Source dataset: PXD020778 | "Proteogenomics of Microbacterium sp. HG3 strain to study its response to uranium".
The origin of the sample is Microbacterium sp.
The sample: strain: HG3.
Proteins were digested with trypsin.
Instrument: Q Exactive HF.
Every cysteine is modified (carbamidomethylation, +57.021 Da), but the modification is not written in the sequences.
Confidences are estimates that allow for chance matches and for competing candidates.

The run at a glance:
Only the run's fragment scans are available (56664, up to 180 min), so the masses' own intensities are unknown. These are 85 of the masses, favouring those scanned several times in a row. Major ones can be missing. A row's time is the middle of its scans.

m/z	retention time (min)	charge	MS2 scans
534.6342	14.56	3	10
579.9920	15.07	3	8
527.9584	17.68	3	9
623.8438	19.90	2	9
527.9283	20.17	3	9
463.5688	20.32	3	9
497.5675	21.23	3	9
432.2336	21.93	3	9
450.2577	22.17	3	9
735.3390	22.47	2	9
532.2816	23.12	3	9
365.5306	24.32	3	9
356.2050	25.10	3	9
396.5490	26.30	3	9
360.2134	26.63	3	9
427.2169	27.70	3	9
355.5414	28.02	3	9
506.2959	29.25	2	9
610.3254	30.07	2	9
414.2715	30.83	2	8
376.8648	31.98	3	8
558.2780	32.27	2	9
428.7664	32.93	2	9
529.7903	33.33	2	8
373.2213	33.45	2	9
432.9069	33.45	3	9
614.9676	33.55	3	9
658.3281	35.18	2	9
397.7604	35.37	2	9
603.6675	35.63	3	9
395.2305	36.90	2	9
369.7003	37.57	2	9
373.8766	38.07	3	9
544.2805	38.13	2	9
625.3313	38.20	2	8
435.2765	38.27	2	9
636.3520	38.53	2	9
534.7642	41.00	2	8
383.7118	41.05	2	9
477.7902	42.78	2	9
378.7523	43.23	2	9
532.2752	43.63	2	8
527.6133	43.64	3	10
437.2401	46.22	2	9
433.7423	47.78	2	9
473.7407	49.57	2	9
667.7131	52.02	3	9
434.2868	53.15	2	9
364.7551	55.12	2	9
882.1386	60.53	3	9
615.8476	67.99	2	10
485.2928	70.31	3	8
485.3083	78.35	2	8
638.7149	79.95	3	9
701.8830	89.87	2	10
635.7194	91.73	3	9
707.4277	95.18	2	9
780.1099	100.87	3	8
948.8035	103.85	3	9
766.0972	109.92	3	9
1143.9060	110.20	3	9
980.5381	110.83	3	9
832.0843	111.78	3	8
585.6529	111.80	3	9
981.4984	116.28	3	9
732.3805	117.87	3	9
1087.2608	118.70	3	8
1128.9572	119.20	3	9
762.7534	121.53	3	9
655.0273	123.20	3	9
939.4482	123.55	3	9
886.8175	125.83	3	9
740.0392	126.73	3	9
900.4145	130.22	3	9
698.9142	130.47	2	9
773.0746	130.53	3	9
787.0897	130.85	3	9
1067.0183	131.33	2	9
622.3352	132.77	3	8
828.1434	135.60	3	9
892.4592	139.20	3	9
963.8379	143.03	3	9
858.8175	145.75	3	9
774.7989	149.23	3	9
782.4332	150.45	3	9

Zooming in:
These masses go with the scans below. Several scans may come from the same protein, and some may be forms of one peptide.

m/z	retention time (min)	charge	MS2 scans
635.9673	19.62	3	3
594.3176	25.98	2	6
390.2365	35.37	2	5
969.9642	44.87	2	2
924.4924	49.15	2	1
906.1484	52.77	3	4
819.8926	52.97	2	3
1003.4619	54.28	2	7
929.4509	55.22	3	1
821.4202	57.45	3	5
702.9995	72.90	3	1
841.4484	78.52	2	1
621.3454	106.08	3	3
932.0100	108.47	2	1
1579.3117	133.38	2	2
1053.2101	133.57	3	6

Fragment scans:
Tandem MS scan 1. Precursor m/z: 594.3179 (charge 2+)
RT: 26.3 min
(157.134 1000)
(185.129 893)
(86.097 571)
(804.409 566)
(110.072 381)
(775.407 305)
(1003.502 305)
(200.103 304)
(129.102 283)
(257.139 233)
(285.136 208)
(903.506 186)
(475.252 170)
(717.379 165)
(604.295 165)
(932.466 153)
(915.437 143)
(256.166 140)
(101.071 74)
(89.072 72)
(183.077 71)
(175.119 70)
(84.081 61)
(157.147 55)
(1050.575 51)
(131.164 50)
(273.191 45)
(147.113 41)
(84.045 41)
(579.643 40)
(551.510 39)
Assignments: 84.045: immonium E-H2O, 84.081: immonium K-NH3, 86.097: immonium L/I, 101.071: immonium Q, 129.102: y1-H2O, 147.113: y1, 157.134: a2, 185.129: b2, 200.103: int. AQ, 256.166: b3, 475.252: y4, 604.295: y5, 717.379: y6, 804.409: y7, 915.437: y8-NH3, 932.466: y8, 1003.502: y9
Top candidate: ALAQSLQ[Deamidated]AQEK [98%]

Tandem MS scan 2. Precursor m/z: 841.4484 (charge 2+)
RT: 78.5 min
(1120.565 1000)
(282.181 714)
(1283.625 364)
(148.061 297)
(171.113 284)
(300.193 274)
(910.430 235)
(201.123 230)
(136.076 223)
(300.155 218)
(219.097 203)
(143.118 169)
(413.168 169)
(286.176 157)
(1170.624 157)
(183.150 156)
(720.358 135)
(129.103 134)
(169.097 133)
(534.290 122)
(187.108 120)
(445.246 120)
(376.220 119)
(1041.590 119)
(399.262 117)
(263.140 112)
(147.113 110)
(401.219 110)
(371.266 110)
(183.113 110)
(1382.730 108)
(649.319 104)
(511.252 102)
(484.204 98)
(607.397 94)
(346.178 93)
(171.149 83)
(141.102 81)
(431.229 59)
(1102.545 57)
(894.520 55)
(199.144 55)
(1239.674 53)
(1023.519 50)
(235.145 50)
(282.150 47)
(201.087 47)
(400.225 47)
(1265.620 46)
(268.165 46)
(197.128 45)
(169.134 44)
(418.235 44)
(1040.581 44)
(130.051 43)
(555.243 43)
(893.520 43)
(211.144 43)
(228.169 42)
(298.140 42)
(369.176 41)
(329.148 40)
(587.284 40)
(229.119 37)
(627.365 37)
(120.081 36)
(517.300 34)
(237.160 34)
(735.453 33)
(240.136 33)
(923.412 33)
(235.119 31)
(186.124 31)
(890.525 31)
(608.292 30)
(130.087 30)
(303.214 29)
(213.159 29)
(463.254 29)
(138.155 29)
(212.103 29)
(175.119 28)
Assignments: 129.103: y1-H2O, 130.087: y1-NH3, 136.076: immonium Y, 147.113: y1, 169.097: int. SV-H2O, 171.149: int. VV-CO, 183.113: b2-H2O, 183.150: int. PI-CO, 187.108: int. SV, 199.144: int. VV, 201.123: b2, 211.144: int. PI, 235.145: int. VY-CO, 263.140: int. VY, 268.165: int. SVV-H2O, 282.181: b3-H2O, 286.176: int. SVV, 300.193: b3, 371.266: a4, 376.220: y3, 399.262: b4, 401.219: int. PIW[Trp->Kynurenin], 534.290: y5, 587.284: int. PIW[Trp->Kynurenin]AD, 649.319: y6, 720.358: y7, 910.430: y8, 1023.519: y9, 1102.545: y10-H2O, 1120.565: y10, 1265.620: y11-H2O, 1283.625: y11
Top candidate: LSVVYPIW[Trp->Kynurenin]ADSATQK [90%]

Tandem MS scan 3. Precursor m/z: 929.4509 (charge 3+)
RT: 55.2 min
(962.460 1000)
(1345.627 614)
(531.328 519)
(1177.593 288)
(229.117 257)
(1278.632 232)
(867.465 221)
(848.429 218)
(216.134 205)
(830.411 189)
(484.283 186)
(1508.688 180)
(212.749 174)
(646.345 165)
Assignments: 216.134: int. SK, 229.117: b2, 484.283: b4, 531.328: y5, 646.345: y6, 830.411: y7-H2O, 848.429: y7, 867.465: b8, 962.460: y8, 1177.593: y10, 1278.632: y11, 1345.627: b12, 1508.688: b13
Top candidate: VEVRPASQFSEDYTSKNW[Oxidation]DVSGLR [40%]

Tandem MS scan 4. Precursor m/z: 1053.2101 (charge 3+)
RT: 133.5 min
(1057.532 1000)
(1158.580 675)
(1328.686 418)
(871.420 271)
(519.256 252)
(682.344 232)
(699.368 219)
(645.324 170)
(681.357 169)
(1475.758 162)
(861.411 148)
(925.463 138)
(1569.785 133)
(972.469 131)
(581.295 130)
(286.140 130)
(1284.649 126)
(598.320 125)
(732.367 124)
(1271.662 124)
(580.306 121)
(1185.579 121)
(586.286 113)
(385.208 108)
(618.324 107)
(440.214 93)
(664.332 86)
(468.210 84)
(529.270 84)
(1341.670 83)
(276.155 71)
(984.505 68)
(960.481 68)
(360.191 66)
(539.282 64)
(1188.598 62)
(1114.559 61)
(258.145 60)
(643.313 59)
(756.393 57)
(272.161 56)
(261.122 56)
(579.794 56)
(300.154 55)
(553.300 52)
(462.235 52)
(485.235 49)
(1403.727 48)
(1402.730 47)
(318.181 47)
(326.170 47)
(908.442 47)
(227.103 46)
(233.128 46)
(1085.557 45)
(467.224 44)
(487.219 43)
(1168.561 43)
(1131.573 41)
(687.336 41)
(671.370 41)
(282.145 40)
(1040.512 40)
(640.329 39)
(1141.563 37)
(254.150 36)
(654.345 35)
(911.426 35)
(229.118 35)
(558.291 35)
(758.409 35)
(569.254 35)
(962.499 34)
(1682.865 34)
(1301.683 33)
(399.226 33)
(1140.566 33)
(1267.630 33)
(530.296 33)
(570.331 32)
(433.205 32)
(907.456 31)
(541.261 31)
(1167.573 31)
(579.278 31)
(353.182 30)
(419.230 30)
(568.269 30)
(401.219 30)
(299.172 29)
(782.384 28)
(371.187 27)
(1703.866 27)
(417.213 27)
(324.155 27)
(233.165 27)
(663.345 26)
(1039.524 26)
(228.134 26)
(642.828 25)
Assignments: 227.103: int. PE, 228.134: int. NL, 229.118: int. LD, 233.128: int. PY-CO, 258.145: y2-H2O, 261.122: int. PY, 272.161: a3, 276.155: y2, 282.145: b3-H2O, 286.140: int. GLD, 299.172: int. LAN, 300.154: b3, 318.181: int. LFG, 324.155: int. PEP, 326.170: int. PVE, 353.182: b4-H2O, 360.191: int. PYV, 385.208: int. VGLD, 399.226: int. GLDL, 417.213: int. PYVG, 419.230: int. FGIT, 433.205: int. DLFG, 440.214: int. PVEN, 462.235: y3, 467.224: b5-H2O, 468.210: b5-NH3, 485.235: b5, 487.219: int. PEPY, 519.256: y4, 529.270: y9++, 530.296: int. PYVGL, 539.282: int. PVENV, 579.794: y10++, 580.306: b6-H2O, 581.295: b6-NH3, 586.286: int. PEPYV, 598.320: b6, 618.324: y5, 643.313: int. PEPYVG, 645.324: int. PYVGLD, 671.370: a7, 681.357: b7-H2O, 682.344: b7-NH3, 699.368: b7, 732.367: y6, 861.411: y7, 907.456: b9-H2O, 908.442: b9-NH3, 925.463: b9, 960.481: y8, 1039.524: y9-H2O, 1040.512: y9-NH3, 1057.532: y9, 1140.566: y10-H2O, 1141.563: y10-NH3, 1158.580: y10, 1167.573: b11-H2O, 1168.561: b11-NH3, 1185.579: b11, 1267.630: b12-NH3, 1271.662: y11, 1284.649: b12, 1328.686: y12, 1341.670: b13, 1475.758: y13, 1569.785: b15, 1682.865: b16, 1703.866: y15
Top candidate: EGLANLTPEPYVGLDLFGITPVENVGWEK [99%]

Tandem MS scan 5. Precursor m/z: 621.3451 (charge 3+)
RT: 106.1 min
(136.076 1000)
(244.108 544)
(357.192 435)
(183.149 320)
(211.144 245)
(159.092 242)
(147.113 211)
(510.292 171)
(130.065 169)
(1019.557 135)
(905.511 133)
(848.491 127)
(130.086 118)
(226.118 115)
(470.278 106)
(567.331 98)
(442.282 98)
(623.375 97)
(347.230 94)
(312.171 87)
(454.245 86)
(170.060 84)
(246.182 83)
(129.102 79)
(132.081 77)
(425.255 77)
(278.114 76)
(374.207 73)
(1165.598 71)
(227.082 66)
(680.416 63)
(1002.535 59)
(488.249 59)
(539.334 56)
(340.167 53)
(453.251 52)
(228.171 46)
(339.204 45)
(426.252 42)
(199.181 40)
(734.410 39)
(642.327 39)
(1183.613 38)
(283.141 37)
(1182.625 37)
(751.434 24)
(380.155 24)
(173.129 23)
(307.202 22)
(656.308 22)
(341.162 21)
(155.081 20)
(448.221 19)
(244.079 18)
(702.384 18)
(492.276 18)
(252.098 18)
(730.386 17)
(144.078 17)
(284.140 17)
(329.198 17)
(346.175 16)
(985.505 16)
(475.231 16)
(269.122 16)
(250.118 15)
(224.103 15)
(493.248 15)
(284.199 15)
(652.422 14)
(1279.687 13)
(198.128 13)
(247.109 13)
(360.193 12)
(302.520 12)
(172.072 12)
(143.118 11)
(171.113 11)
Assignments: 129.102: y1-H2O, 130.086: y1-NH3, 136.076: immonium Y, 143.118: int. GL-CO, 144.078: int. NG-CO, 147.113: y1, 155.081: int. GP, 159.092: immonium W, 171.113: int. GL, 172.072: int. NG, 183.149: int. IP-CO, 211.144: int. IP, 226.118: int. PQ, 228.171: y2-H2O, 244.108: b2, 246.182: y2, 250.118: int. YN-CO, 269.122: int. NGP, 278.114: int. YN, 283.141: int. GPQ, 284.199: int. GLI, 329.198: a3, 339.204: int. PQI, 347.230: y3, 357.192: b3, 374.207: int. PLY, 442.282: a4, 448.221: int. LYNG, 470.278: b4, 488.249: int. PLYN, 492.276: y4-H2O, 510.292: y4, 539.334: a5, 567.331: b5, 623.375: y5, 642.327: int. PLYNGP, 652.422: a6, 680.416: b6, 702.384: int. PQIYTV, 734.410: y6-NH3, 751.434: y6, 848.491: y7, 905.511: y8, 1002.535: y9-NH3, 1019.557: y9, 1165.598: y10-NH3, 1182.625: y10
Top candidate: WGLIPLYNGPQIYTVK [99%]

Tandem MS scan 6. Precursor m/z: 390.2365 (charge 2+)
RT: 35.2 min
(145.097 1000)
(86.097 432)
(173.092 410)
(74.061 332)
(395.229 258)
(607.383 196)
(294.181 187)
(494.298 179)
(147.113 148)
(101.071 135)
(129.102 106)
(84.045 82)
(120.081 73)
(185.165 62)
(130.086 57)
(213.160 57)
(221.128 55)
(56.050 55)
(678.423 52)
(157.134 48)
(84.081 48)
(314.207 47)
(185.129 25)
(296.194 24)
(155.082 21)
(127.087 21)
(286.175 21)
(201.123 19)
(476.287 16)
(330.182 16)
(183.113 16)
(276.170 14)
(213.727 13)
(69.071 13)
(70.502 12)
Assignments: 74.061: a1, 84.081: immonium K-NH3, 86.097: immonium L/I, 120.081: immonium F, 129.102: y1-H2O, 130.086: y1-NH3, 145.097: a2, 147.113: y1, 155.082: b2-H2O, 157.134: int. AI-CO, 173.092: b2, 183.113: int. VT-H2O, 185.129: int. AI, 185.165: int. IV-CO, 201.123: int. VT, 213.160: int. IV, 276.170: y2-H2O, 286.175: b3, 294.181: y2, 296.194: int. IVT-H2O, 314.207: int. IVT, 395.229: y3, 476.287: y4-H2O, 494.298: y4, 607.383: y5, 678.423: y6
Top candidate: TAIVTFK [99%]

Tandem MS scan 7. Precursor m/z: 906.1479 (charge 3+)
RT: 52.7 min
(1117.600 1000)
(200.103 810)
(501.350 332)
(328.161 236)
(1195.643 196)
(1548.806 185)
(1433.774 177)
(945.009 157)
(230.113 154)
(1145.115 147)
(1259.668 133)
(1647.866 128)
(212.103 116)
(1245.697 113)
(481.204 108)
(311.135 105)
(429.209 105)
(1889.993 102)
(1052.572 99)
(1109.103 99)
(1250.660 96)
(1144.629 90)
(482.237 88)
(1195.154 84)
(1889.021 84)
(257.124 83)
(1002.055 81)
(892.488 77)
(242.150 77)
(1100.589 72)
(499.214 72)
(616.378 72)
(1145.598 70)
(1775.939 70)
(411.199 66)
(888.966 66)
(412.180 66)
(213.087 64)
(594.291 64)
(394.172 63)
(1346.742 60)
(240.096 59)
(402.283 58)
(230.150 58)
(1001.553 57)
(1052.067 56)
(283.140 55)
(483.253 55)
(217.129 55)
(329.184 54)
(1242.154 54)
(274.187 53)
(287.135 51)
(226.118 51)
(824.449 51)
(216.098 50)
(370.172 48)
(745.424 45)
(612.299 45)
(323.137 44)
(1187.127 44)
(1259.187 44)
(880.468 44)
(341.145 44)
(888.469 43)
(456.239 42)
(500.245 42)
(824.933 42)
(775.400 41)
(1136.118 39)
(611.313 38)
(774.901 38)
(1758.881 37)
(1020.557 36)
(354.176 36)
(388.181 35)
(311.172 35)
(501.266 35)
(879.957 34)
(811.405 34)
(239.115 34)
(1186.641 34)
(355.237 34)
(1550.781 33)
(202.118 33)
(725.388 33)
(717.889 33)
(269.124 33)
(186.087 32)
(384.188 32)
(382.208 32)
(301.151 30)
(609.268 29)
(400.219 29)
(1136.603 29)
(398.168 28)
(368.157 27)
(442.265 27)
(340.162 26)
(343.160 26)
Assignments: 186.087: int. AN, 200.103: b2, 202.118: int. QT-CO, 212.103: int. QT-H2O, 216.098: int. NT, 226.118: int. PQ, 230.113: int. QT, 230.150: int. TK, 242.150: int. LQ, 257.124: int. QQ, 269.124: int. TAN-H2O, 274.187: y2, 283.140: int. QTA-H2O, 287.135: int. TAN, 301.151: int. QTA, 311.135: b3-NH3, 311.172: int. NTI-H2O, 328.161: b3, 329.184: int. NTI, 343.160: int. QVD, 355.237: int. ILQ, 388.181: int. TANT, 400.219: int. ANTI, 402.283: y3, 411.199: b4-H2O, 412.180: b4-NH3, 429.209: b4, 442.265: int. NTIL, 482.237: b5-H2O, 500.245: b5, 501.350: y4, 616.378: y5, 745.424: y6, 774.901: y13++, 775.400: y13++ isotope, 811.405: b8-NH3, 824.449: y14++, 879.957: y15-NH3++, 888.469: y15++, 888.966: y15++ isotope, 892.488: y7, 945.009: y16++, 1001.553: y17++, 1002.055: y17++ isotope, 1020.557: y8, 1052.067: y18++, 1052.572: y18++ isotope, 1109.103: y19++, 1117.600: y9, 1136.118: y20-NH3++, 1144.629: y20++, 1186.641: y21-NH3++, 1195.154: y21++, 1245.697: y10, 1250.660: y22-NH3++, 1346.742: y11, 1433.774: y12, 1548.806: y13, 1647.866: y14, 1758.881: y15-NH3, 1775.939: y15, 1889.021: y16
Top candidate: AQQTANTILQVDSTKPQFEDVKVR [99%]

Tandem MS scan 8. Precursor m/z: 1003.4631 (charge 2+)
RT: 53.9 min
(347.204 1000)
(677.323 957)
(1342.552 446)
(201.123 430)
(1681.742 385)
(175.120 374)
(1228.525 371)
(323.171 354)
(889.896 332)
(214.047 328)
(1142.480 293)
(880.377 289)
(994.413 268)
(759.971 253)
Assignments: 175.120: y1, 201.123: a2, 323.171: int. PPQ, 347.204: y3, 677.323: y7, 994.413: y10, 1228.525: y12, 1342.552: y13
Top candidate: EVPPQLNSFN[Deamidated]SDGSADTAR [40%]

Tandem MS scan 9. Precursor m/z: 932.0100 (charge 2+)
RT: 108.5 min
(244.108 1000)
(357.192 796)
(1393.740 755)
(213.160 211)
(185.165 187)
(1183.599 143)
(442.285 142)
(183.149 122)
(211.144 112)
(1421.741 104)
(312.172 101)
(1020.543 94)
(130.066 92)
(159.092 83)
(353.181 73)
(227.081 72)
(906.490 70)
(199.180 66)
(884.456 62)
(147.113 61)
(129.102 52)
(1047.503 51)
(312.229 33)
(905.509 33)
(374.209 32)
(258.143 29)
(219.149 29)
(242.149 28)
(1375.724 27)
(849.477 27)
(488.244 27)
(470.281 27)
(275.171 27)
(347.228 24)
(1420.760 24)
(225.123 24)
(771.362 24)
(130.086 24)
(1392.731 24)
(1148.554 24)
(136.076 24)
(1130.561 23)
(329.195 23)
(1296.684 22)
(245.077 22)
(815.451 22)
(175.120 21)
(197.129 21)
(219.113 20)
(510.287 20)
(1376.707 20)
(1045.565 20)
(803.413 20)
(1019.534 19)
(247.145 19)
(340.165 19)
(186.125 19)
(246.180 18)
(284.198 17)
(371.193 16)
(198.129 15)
Relative to scan 5, the neutral mass is about 0.99 Da heavier. Shared peaks include scan 5's b2, b3, b4, y1, y2, y3 and y4. Shifted by that mass: that scan's y7 to 849.477, y8 to 906.490, y9 to 1020.543, y10 to 1183.599.
Assignments: 129.102: y1-H2O, 130.086: y1-NH3, 136.076: immonium Y, 147.113: y1, 159.092: immonium W, 183.149: int. IP-CO, 211.144: int. IP, 244.108: b2, 246.180: y2, 284.198: int. GLI, 329.195: a3, 347.228: y3, 357.192: b3, 374.209: int. PLY, 442.285: a4, 470.281: b4, 510.287: y4, 849.477: y7, 906.490: y8, 1020.543: y9, 1183.599: y10, 1296.684: y11, 1375.724: y12-H2O, 1376.707: y12-NH3, 1393.740: y12
Top candidate: WGLIPLYNGPQ[Deamidated]IYTVK [75%]; else WGLIPLYN[Deamidated]GPQIYTVK [20%]

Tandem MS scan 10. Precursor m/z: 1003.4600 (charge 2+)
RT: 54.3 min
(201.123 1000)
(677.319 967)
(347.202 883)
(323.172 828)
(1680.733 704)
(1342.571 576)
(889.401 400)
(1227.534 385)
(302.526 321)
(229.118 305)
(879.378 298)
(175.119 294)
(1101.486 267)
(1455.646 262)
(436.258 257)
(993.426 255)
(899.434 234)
Assignments: 175.119: y1, 201.123: a2, 229.118: b2, 323.172: int. PPQ, 347.202: y3, 436.258: int. PPQL, 677.319: y7, 879.378: y9, 889.401: y17++, 993.426: y10, 1227.534: y12, 1342.571: y13, 1455.646: y14, 1680.733: y16
Top candidate: EVPPQLN[Deamidated]SFNSDGSADTAR [99%]

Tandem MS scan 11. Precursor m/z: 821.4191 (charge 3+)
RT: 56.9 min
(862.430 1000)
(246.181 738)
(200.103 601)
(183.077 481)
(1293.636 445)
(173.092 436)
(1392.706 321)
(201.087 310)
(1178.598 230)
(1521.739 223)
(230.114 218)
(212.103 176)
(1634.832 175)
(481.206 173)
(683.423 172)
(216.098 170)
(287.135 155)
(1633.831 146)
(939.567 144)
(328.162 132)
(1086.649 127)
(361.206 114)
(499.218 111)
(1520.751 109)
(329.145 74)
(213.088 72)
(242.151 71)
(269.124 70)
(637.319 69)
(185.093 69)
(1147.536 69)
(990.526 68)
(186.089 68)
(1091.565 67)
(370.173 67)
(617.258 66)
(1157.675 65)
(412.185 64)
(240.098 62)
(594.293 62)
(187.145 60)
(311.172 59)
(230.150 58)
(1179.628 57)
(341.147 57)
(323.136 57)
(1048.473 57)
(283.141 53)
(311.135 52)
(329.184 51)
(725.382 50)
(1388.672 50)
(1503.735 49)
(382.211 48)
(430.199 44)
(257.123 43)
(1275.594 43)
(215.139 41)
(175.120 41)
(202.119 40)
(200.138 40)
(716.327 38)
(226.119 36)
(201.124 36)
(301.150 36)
Assignments: 173.092: int. TA, 183.077: b2-NH3, 186.089: int. AN, 187.145: int. TI-CO, 200.103: b2, 215.139: int. TI, 216.098: int. NT, 226.119: int. PQ, 230.150: int. TK, 242.151: int. LQ, 246.181: y2, 269.124: int. TAN-H2O, 287.135: int. TAN, 301.150: a3, 311.135: b3-H2O, 311.172: int. NTI-H2O, 329.145: b3, 329.184: int. NTI, 361.206: y3, 412.185: b4-H2O, 430.199: b4, 617.258: int. PQFED, 637.319: y5, 716.327: b7, 862.430: y7, 990.526: y8, 1091.565: y9, 1178.598: y10, 1293.636: y11, 1392.706: y12, 1503.735: y13-NH3, 1520.751: y13, 1633.831: y14, 1634.832: y14 isotope
Top candidate: AQQ[Deamidated]TANTILQVDSTKPQFEDVK [85%]

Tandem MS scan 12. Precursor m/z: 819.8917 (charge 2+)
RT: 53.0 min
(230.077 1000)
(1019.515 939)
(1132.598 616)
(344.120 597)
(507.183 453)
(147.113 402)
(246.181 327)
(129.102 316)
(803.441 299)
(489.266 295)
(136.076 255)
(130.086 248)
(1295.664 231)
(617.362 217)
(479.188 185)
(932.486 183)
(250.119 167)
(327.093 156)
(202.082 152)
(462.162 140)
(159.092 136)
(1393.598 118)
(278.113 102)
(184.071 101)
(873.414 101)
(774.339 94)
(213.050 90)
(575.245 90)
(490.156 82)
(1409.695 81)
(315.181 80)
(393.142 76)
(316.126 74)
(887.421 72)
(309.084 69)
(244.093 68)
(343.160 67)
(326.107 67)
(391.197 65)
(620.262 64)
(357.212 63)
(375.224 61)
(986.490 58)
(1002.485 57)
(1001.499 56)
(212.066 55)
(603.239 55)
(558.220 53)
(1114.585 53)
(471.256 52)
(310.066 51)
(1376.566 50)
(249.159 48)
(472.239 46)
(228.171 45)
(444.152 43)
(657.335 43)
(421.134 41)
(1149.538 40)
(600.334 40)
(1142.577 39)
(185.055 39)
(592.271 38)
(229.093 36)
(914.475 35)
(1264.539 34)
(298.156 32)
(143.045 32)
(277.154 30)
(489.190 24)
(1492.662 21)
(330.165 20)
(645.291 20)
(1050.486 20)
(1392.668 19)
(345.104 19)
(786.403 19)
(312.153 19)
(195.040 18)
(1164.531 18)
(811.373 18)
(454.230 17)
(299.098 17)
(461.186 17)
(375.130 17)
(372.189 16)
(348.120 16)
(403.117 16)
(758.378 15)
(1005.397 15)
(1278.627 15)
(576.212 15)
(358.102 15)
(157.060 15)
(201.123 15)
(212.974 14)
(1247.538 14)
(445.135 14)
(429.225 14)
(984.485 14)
Assignments: 129.102: y1-H2O, 130.086: y1-NH3, 136.076: immonium Y, 147.113: y1, 159.092: immonium W, 201.123: int. LS, 202.082: a2, 212.066: b2-H2O, 213.050: b2-NH3, 228.171: y2-H2O, 230.077: b2, 244.093: int. NE, 246.181: y2, 249.159: int. YL-CO, 250.119: int. NY-CO, 277.154: int. YL, 278.113: int. NY, 312.153: int. LSE-H2O, 315.181: int. WK, 316.126: a3, 326.107: b3-H2O, 327.093: b3-NH3, 330.165: int. LSE, 343.160: int. NEV, 344.120: b3, 357.212: y3-H2O, 372.189: int. KNE, 375.224: y3, 391.197: int. NYL, 393.142: int. DNY, 429.225: int. WKN, 471.256: y4-H2O, 472.239: y4-NH3, 479.188: a4, 489.266: y4, 490.156: b4-NH3, 507.183: b4, 592.271: a5, 600.334: y5-NH3, 603.239: b5-NH3, 617.362: y5, 620.262: b5, 803.441: y6, 811.373: prec-NH3++, 914.475: y7-H2O, 932.486: y7, 1001.499: y8-H2O, 1002.485: y8-NH3, 1005.397: b8-NH3, 1019.515: y8, 1114.585: y9-H2O, 1132.598: y9, 1247.538: b10-NH3, 1278.627: y10-NH3, 1295.664: y10, 1376.566: b11-NH3, 1392.668: y11-NH3, 1393.598: b11, 1409.695: y11, 1492.662: b12
Top candidate: NDNYLSEWKNEVK [99%]

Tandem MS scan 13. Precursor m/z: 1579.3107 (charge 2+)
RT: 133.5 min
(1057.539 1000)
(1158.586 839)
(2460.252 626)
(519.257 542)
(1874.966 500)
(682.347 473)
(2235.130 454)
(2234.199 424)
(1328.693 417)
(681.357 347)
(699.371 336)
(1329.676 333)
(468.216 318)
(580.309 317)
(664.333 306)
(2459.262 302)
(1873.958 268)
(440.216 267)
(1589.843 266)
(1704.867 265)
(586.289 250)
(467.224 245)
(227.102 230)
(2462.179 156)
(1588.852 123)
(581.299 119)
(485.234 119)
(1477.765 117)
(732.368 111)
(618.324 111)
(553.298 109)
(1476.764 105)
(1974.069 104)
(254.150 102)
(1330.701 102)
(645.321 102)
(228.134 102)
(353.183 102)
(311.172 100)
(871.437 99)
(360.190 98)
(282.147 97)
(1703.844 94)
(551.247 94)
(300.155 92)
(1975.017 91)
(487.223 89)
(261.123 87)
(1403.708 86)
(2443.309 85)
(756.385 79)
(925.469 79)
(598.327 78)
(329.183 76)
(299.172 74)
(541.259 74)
The same neutral mass as scan 4, in a different charge state and at about the same time. The peaks in common include scan 4's b9, y4, y5, y6, y9, y10, y12 and y15.
Assignments: 227.102: int. PE, 228.134: int. NL, 261.123: int. PY, 282.147: b3-H2O, 299.172: int. LAN, 300.155: b3, 311.172: int. NLT-H2O, 329.183: int. NLT, 353.183: b4-H2O, 440.216: int. PVEN, 467.224: b5-H2O, 468.216: b5-NH3, 485.234: b5, 487.223: int. PEPY, 519.257: y4, 580.309: b6-H2O, 581.299: b6-NH3, 586.289: int. PEPYV, 598.327: b6, 618.324: y5, 681.357: b7-H2O, 682.347: b7-NH3, 699.371: b7, 732.368: y6, 925.469: b9, 1057.539: y9, 1158.586: y10, 1328.693: y12, 1477.765: y27-NH3++, 1588.852: y14, 1703.844: y15, 1873.958: y17, 1874.966: y17 isotope, 2459.262: y22, 2460.252: y22 isotope
Top candidate: EGLANLTPEPYVGLDLFGITPVENVGWEK [99%]

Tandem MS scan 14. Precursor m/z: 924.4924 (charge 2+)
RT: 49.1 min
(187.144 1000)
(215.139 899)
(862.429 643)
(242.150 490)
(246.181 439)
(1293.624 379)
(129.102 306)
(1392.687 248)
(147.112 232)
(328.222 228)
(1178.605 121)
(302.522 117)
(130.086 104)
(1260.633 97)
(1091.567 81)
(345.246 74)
Against scan 11, this peptide measures about 614.27 Da lighter. Recurring here: that scan's y2, y7, y9, y10, y11 and y12.
Assignments: 129.102: y1-H2O, 130.086: y1-NH3, 147.112: y1, 187.144: a2, 215.139: b2, 242.150: int. LQ, 246.181: y2, 328.222: b3, 862.429: y7, 1091.567: y9, 1178.605: y10, 1293.624: y11, 1392.687: y12
Top candidate: TILQVDSTKPQFEDVK [99%]

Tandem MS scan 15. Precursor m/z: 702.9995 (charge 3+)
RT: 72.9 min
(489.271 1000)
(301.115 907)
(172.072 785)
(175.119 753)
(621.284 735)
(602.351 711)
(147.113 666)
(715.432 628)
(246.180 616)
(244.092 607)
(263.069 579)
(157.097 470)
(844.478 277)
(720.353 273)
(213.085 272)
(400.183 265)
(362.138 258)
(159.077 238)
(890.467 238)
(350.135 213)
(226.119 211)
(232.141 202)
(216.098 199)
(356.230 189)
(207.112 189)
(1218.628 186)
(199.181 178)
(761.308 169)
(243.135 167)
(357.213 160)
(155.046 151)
Assignments: 147.113: y1, 155.046: b2-NH3, 159.077: int. TG, 172.072: b2, 216.098: int. SQ, 243.135: int. EL, 244.092: int. DQ, 246.180: y2, 263.069: int. DM[Oxidation], 301.115: b3, 356.230: y3-H2O, 357.213: y3-NH3, 362.138: int. VDM[Oxidation], 400.183: b4, 489.271: y4, 602.351: y5, 715.432: y6, 761.308: b7, 844.478: y7
Top candidate: NGEVDM[Oxidation]VETGSQELIDQVK [99%]

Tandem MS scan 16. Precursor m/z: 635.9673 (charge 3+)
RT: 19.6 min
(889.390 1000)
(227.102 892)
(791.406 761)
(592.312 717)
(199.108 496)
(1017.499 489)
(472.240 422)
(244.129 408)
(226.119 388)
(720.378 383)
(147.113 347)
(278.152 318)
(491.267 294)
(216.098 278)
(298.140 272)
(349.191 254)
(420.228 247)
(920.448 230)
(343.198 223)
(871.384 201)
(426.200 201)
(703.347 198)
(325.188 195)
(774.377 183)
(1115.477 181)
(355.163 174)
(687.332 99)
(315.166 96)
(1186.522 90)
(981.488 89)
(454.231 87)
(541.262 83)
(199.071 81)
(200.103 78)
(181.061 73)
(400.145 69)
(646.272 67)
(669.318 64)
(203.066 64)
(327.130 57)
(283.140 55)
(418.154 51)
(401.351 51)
Assignments: 147.113: y1, 200.103: int. AQ, 203.066: int. SD, 216.098: int. SQ, 226.119: b2-H2O, 227.102: b2-NH3, 244.129: b2, 278.152: y2, 298.140: int. PEA, 315.166: int. TAAA, 325.188: b3-H2O, 343.198: b3, 349.191: y3, 418.154: int. SQSD, 420.228: y4, 426.200: int. PEAQ, 454.231: b4-H2O, 472.240: b4, 491.267: y5, 541.262: b5-H2O, 592.312: y6, 669.318: b6-H2O, 687.332: b6, 703.347: y7-NH3, 720.378: y7, 791.406: y8, 871.384: b8-H2O, 889.390: b8, 920.448: y9, 1017.499: y10, 1115.477: b10, 1186.522: b11
Top candidate: DKVESQSDPEAQTAAAMK [99%]

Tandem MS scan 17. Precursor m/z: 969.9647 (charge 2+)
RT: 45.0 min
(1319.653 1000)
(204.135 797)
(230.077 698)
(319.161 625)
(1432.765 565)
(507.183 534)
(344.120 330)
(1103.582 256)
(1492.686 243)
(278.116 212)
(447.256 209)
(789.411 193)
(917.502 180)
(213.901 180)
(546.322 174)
Against scan 12, this peptide measures about 300.15 Da heavier. Recurring here: that scan's b2, b3, b4 and b12. Moved by the same mass: that scan's y1 to 447.256 (y4 here), y2 to 546.322 (y5 here), y4 to 789.411 (y7 here), y5 to 917.502 (y8 here), y6 to 1103.582 (y9 here).
Assignments: 204.135: y2, 230.077: b2, 278.116: int. NY, 319.161: y3, 344.120: b3, 447.256: y4, 507.183: b4, 546.322: y5, 789.411: y7, 917.502: y8, 1103.582: y9, 1319.653: y11, 1492.686: b12
Top candidate: NDNYLSEWKNEVKDGK [99%]

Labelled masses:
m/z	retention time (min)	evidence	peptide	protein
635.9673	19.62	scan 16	DKVESQSDPEAQTAAAMK	ABC transporter family substrate-binding protein (A0AAD4A024)
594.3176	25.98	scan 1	ALAQSLQ[Deamidated]AQEK	ABC transporter family substrate-binding protein (A0AAD4A024)
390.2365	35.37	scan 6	TAIVTFK	ABC transporter family substrate-binding protein (A0AAD4A024)
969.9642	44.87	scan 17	NDNYLSEWKNEVKDGK	ABC transporter family substrate-binding protein (A0AAD4A024)
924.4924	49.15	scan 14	TILQVDSTKPQFEDVK	ABC transporter family substrate-binding protein (A0AAD4A024)
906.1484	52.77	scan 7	AQQTANTILQVDSTKPQFEDVKVR	ABC transporter family substrate-binding protein (A0AAD4A024)
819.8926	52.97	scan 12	NDNYLSEWKNEVK	ABC transporter family substrate-binding protein (A0AAD4A024)
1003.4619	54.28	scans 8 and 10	EVPPQLN[Deamidated]SFNSDGSADTAR	ABC transporter family substrate-binding protein (A0AAD4A024)
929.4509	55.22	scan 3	VEVRPASQFSEDYTSKNW[Oxidation]DVSGLR (only a guess)	ABC transporter family substrate-binding protein (A0AAD4A024), if the peptide is right
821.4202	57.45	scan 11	AQQ[Deamidated]TANTILQVDSTKPQFEDVK	ABC transporter family substrate-binding protein (A0AAD4A024)
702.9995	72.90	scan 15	NGEVDM[Oxidation]VETGSQELIDQVK	ABC transporter family substrate-binding protein (A0AAD4A024)
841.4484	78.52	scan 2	LSVVYPIW[Trp->Kynurenin]ADSATQK	ABC transporter family substrate-binding protein (A0AAD4A024)
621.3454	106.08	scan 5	WGLIPLYNGPQIYTVK	ABC transporter family substrate-binding protein (A0AAD4A024)
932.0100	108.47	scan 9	WGLIPLYNGPQ[Deamidated]IYTVK (site uncertain)	ABC transporter family substrate-binding protein (A0AAD4A024)
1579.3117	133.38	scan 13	EGLANLTPEPYVGLDLFGITPVENVGWEK	ABC transporter family substrate-binding protein (A0AAD4A024)
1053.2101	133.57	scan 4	EGLANLTPEPYVGLDLFGITPVENVGWEK	ABC transporter family substrate-binding protein (A0AAD4A024)

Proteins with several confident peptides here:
- Scans 1, 2, 4, 5, 6, 7, 9, 10, 11, 12, 13, 14, 15, 16 and 17: 13 peptides of ABC transporter family substrate-binding protein (F6W70_09620, A0AAD4A024, Microbacterium maritypicum). These scans cover residues 67-85, 106-121, 181-187, 275-293, 303-326, 405-430, 499-516 and 525-569 of its 569 residues. Scans 3 and 8 may belong here too.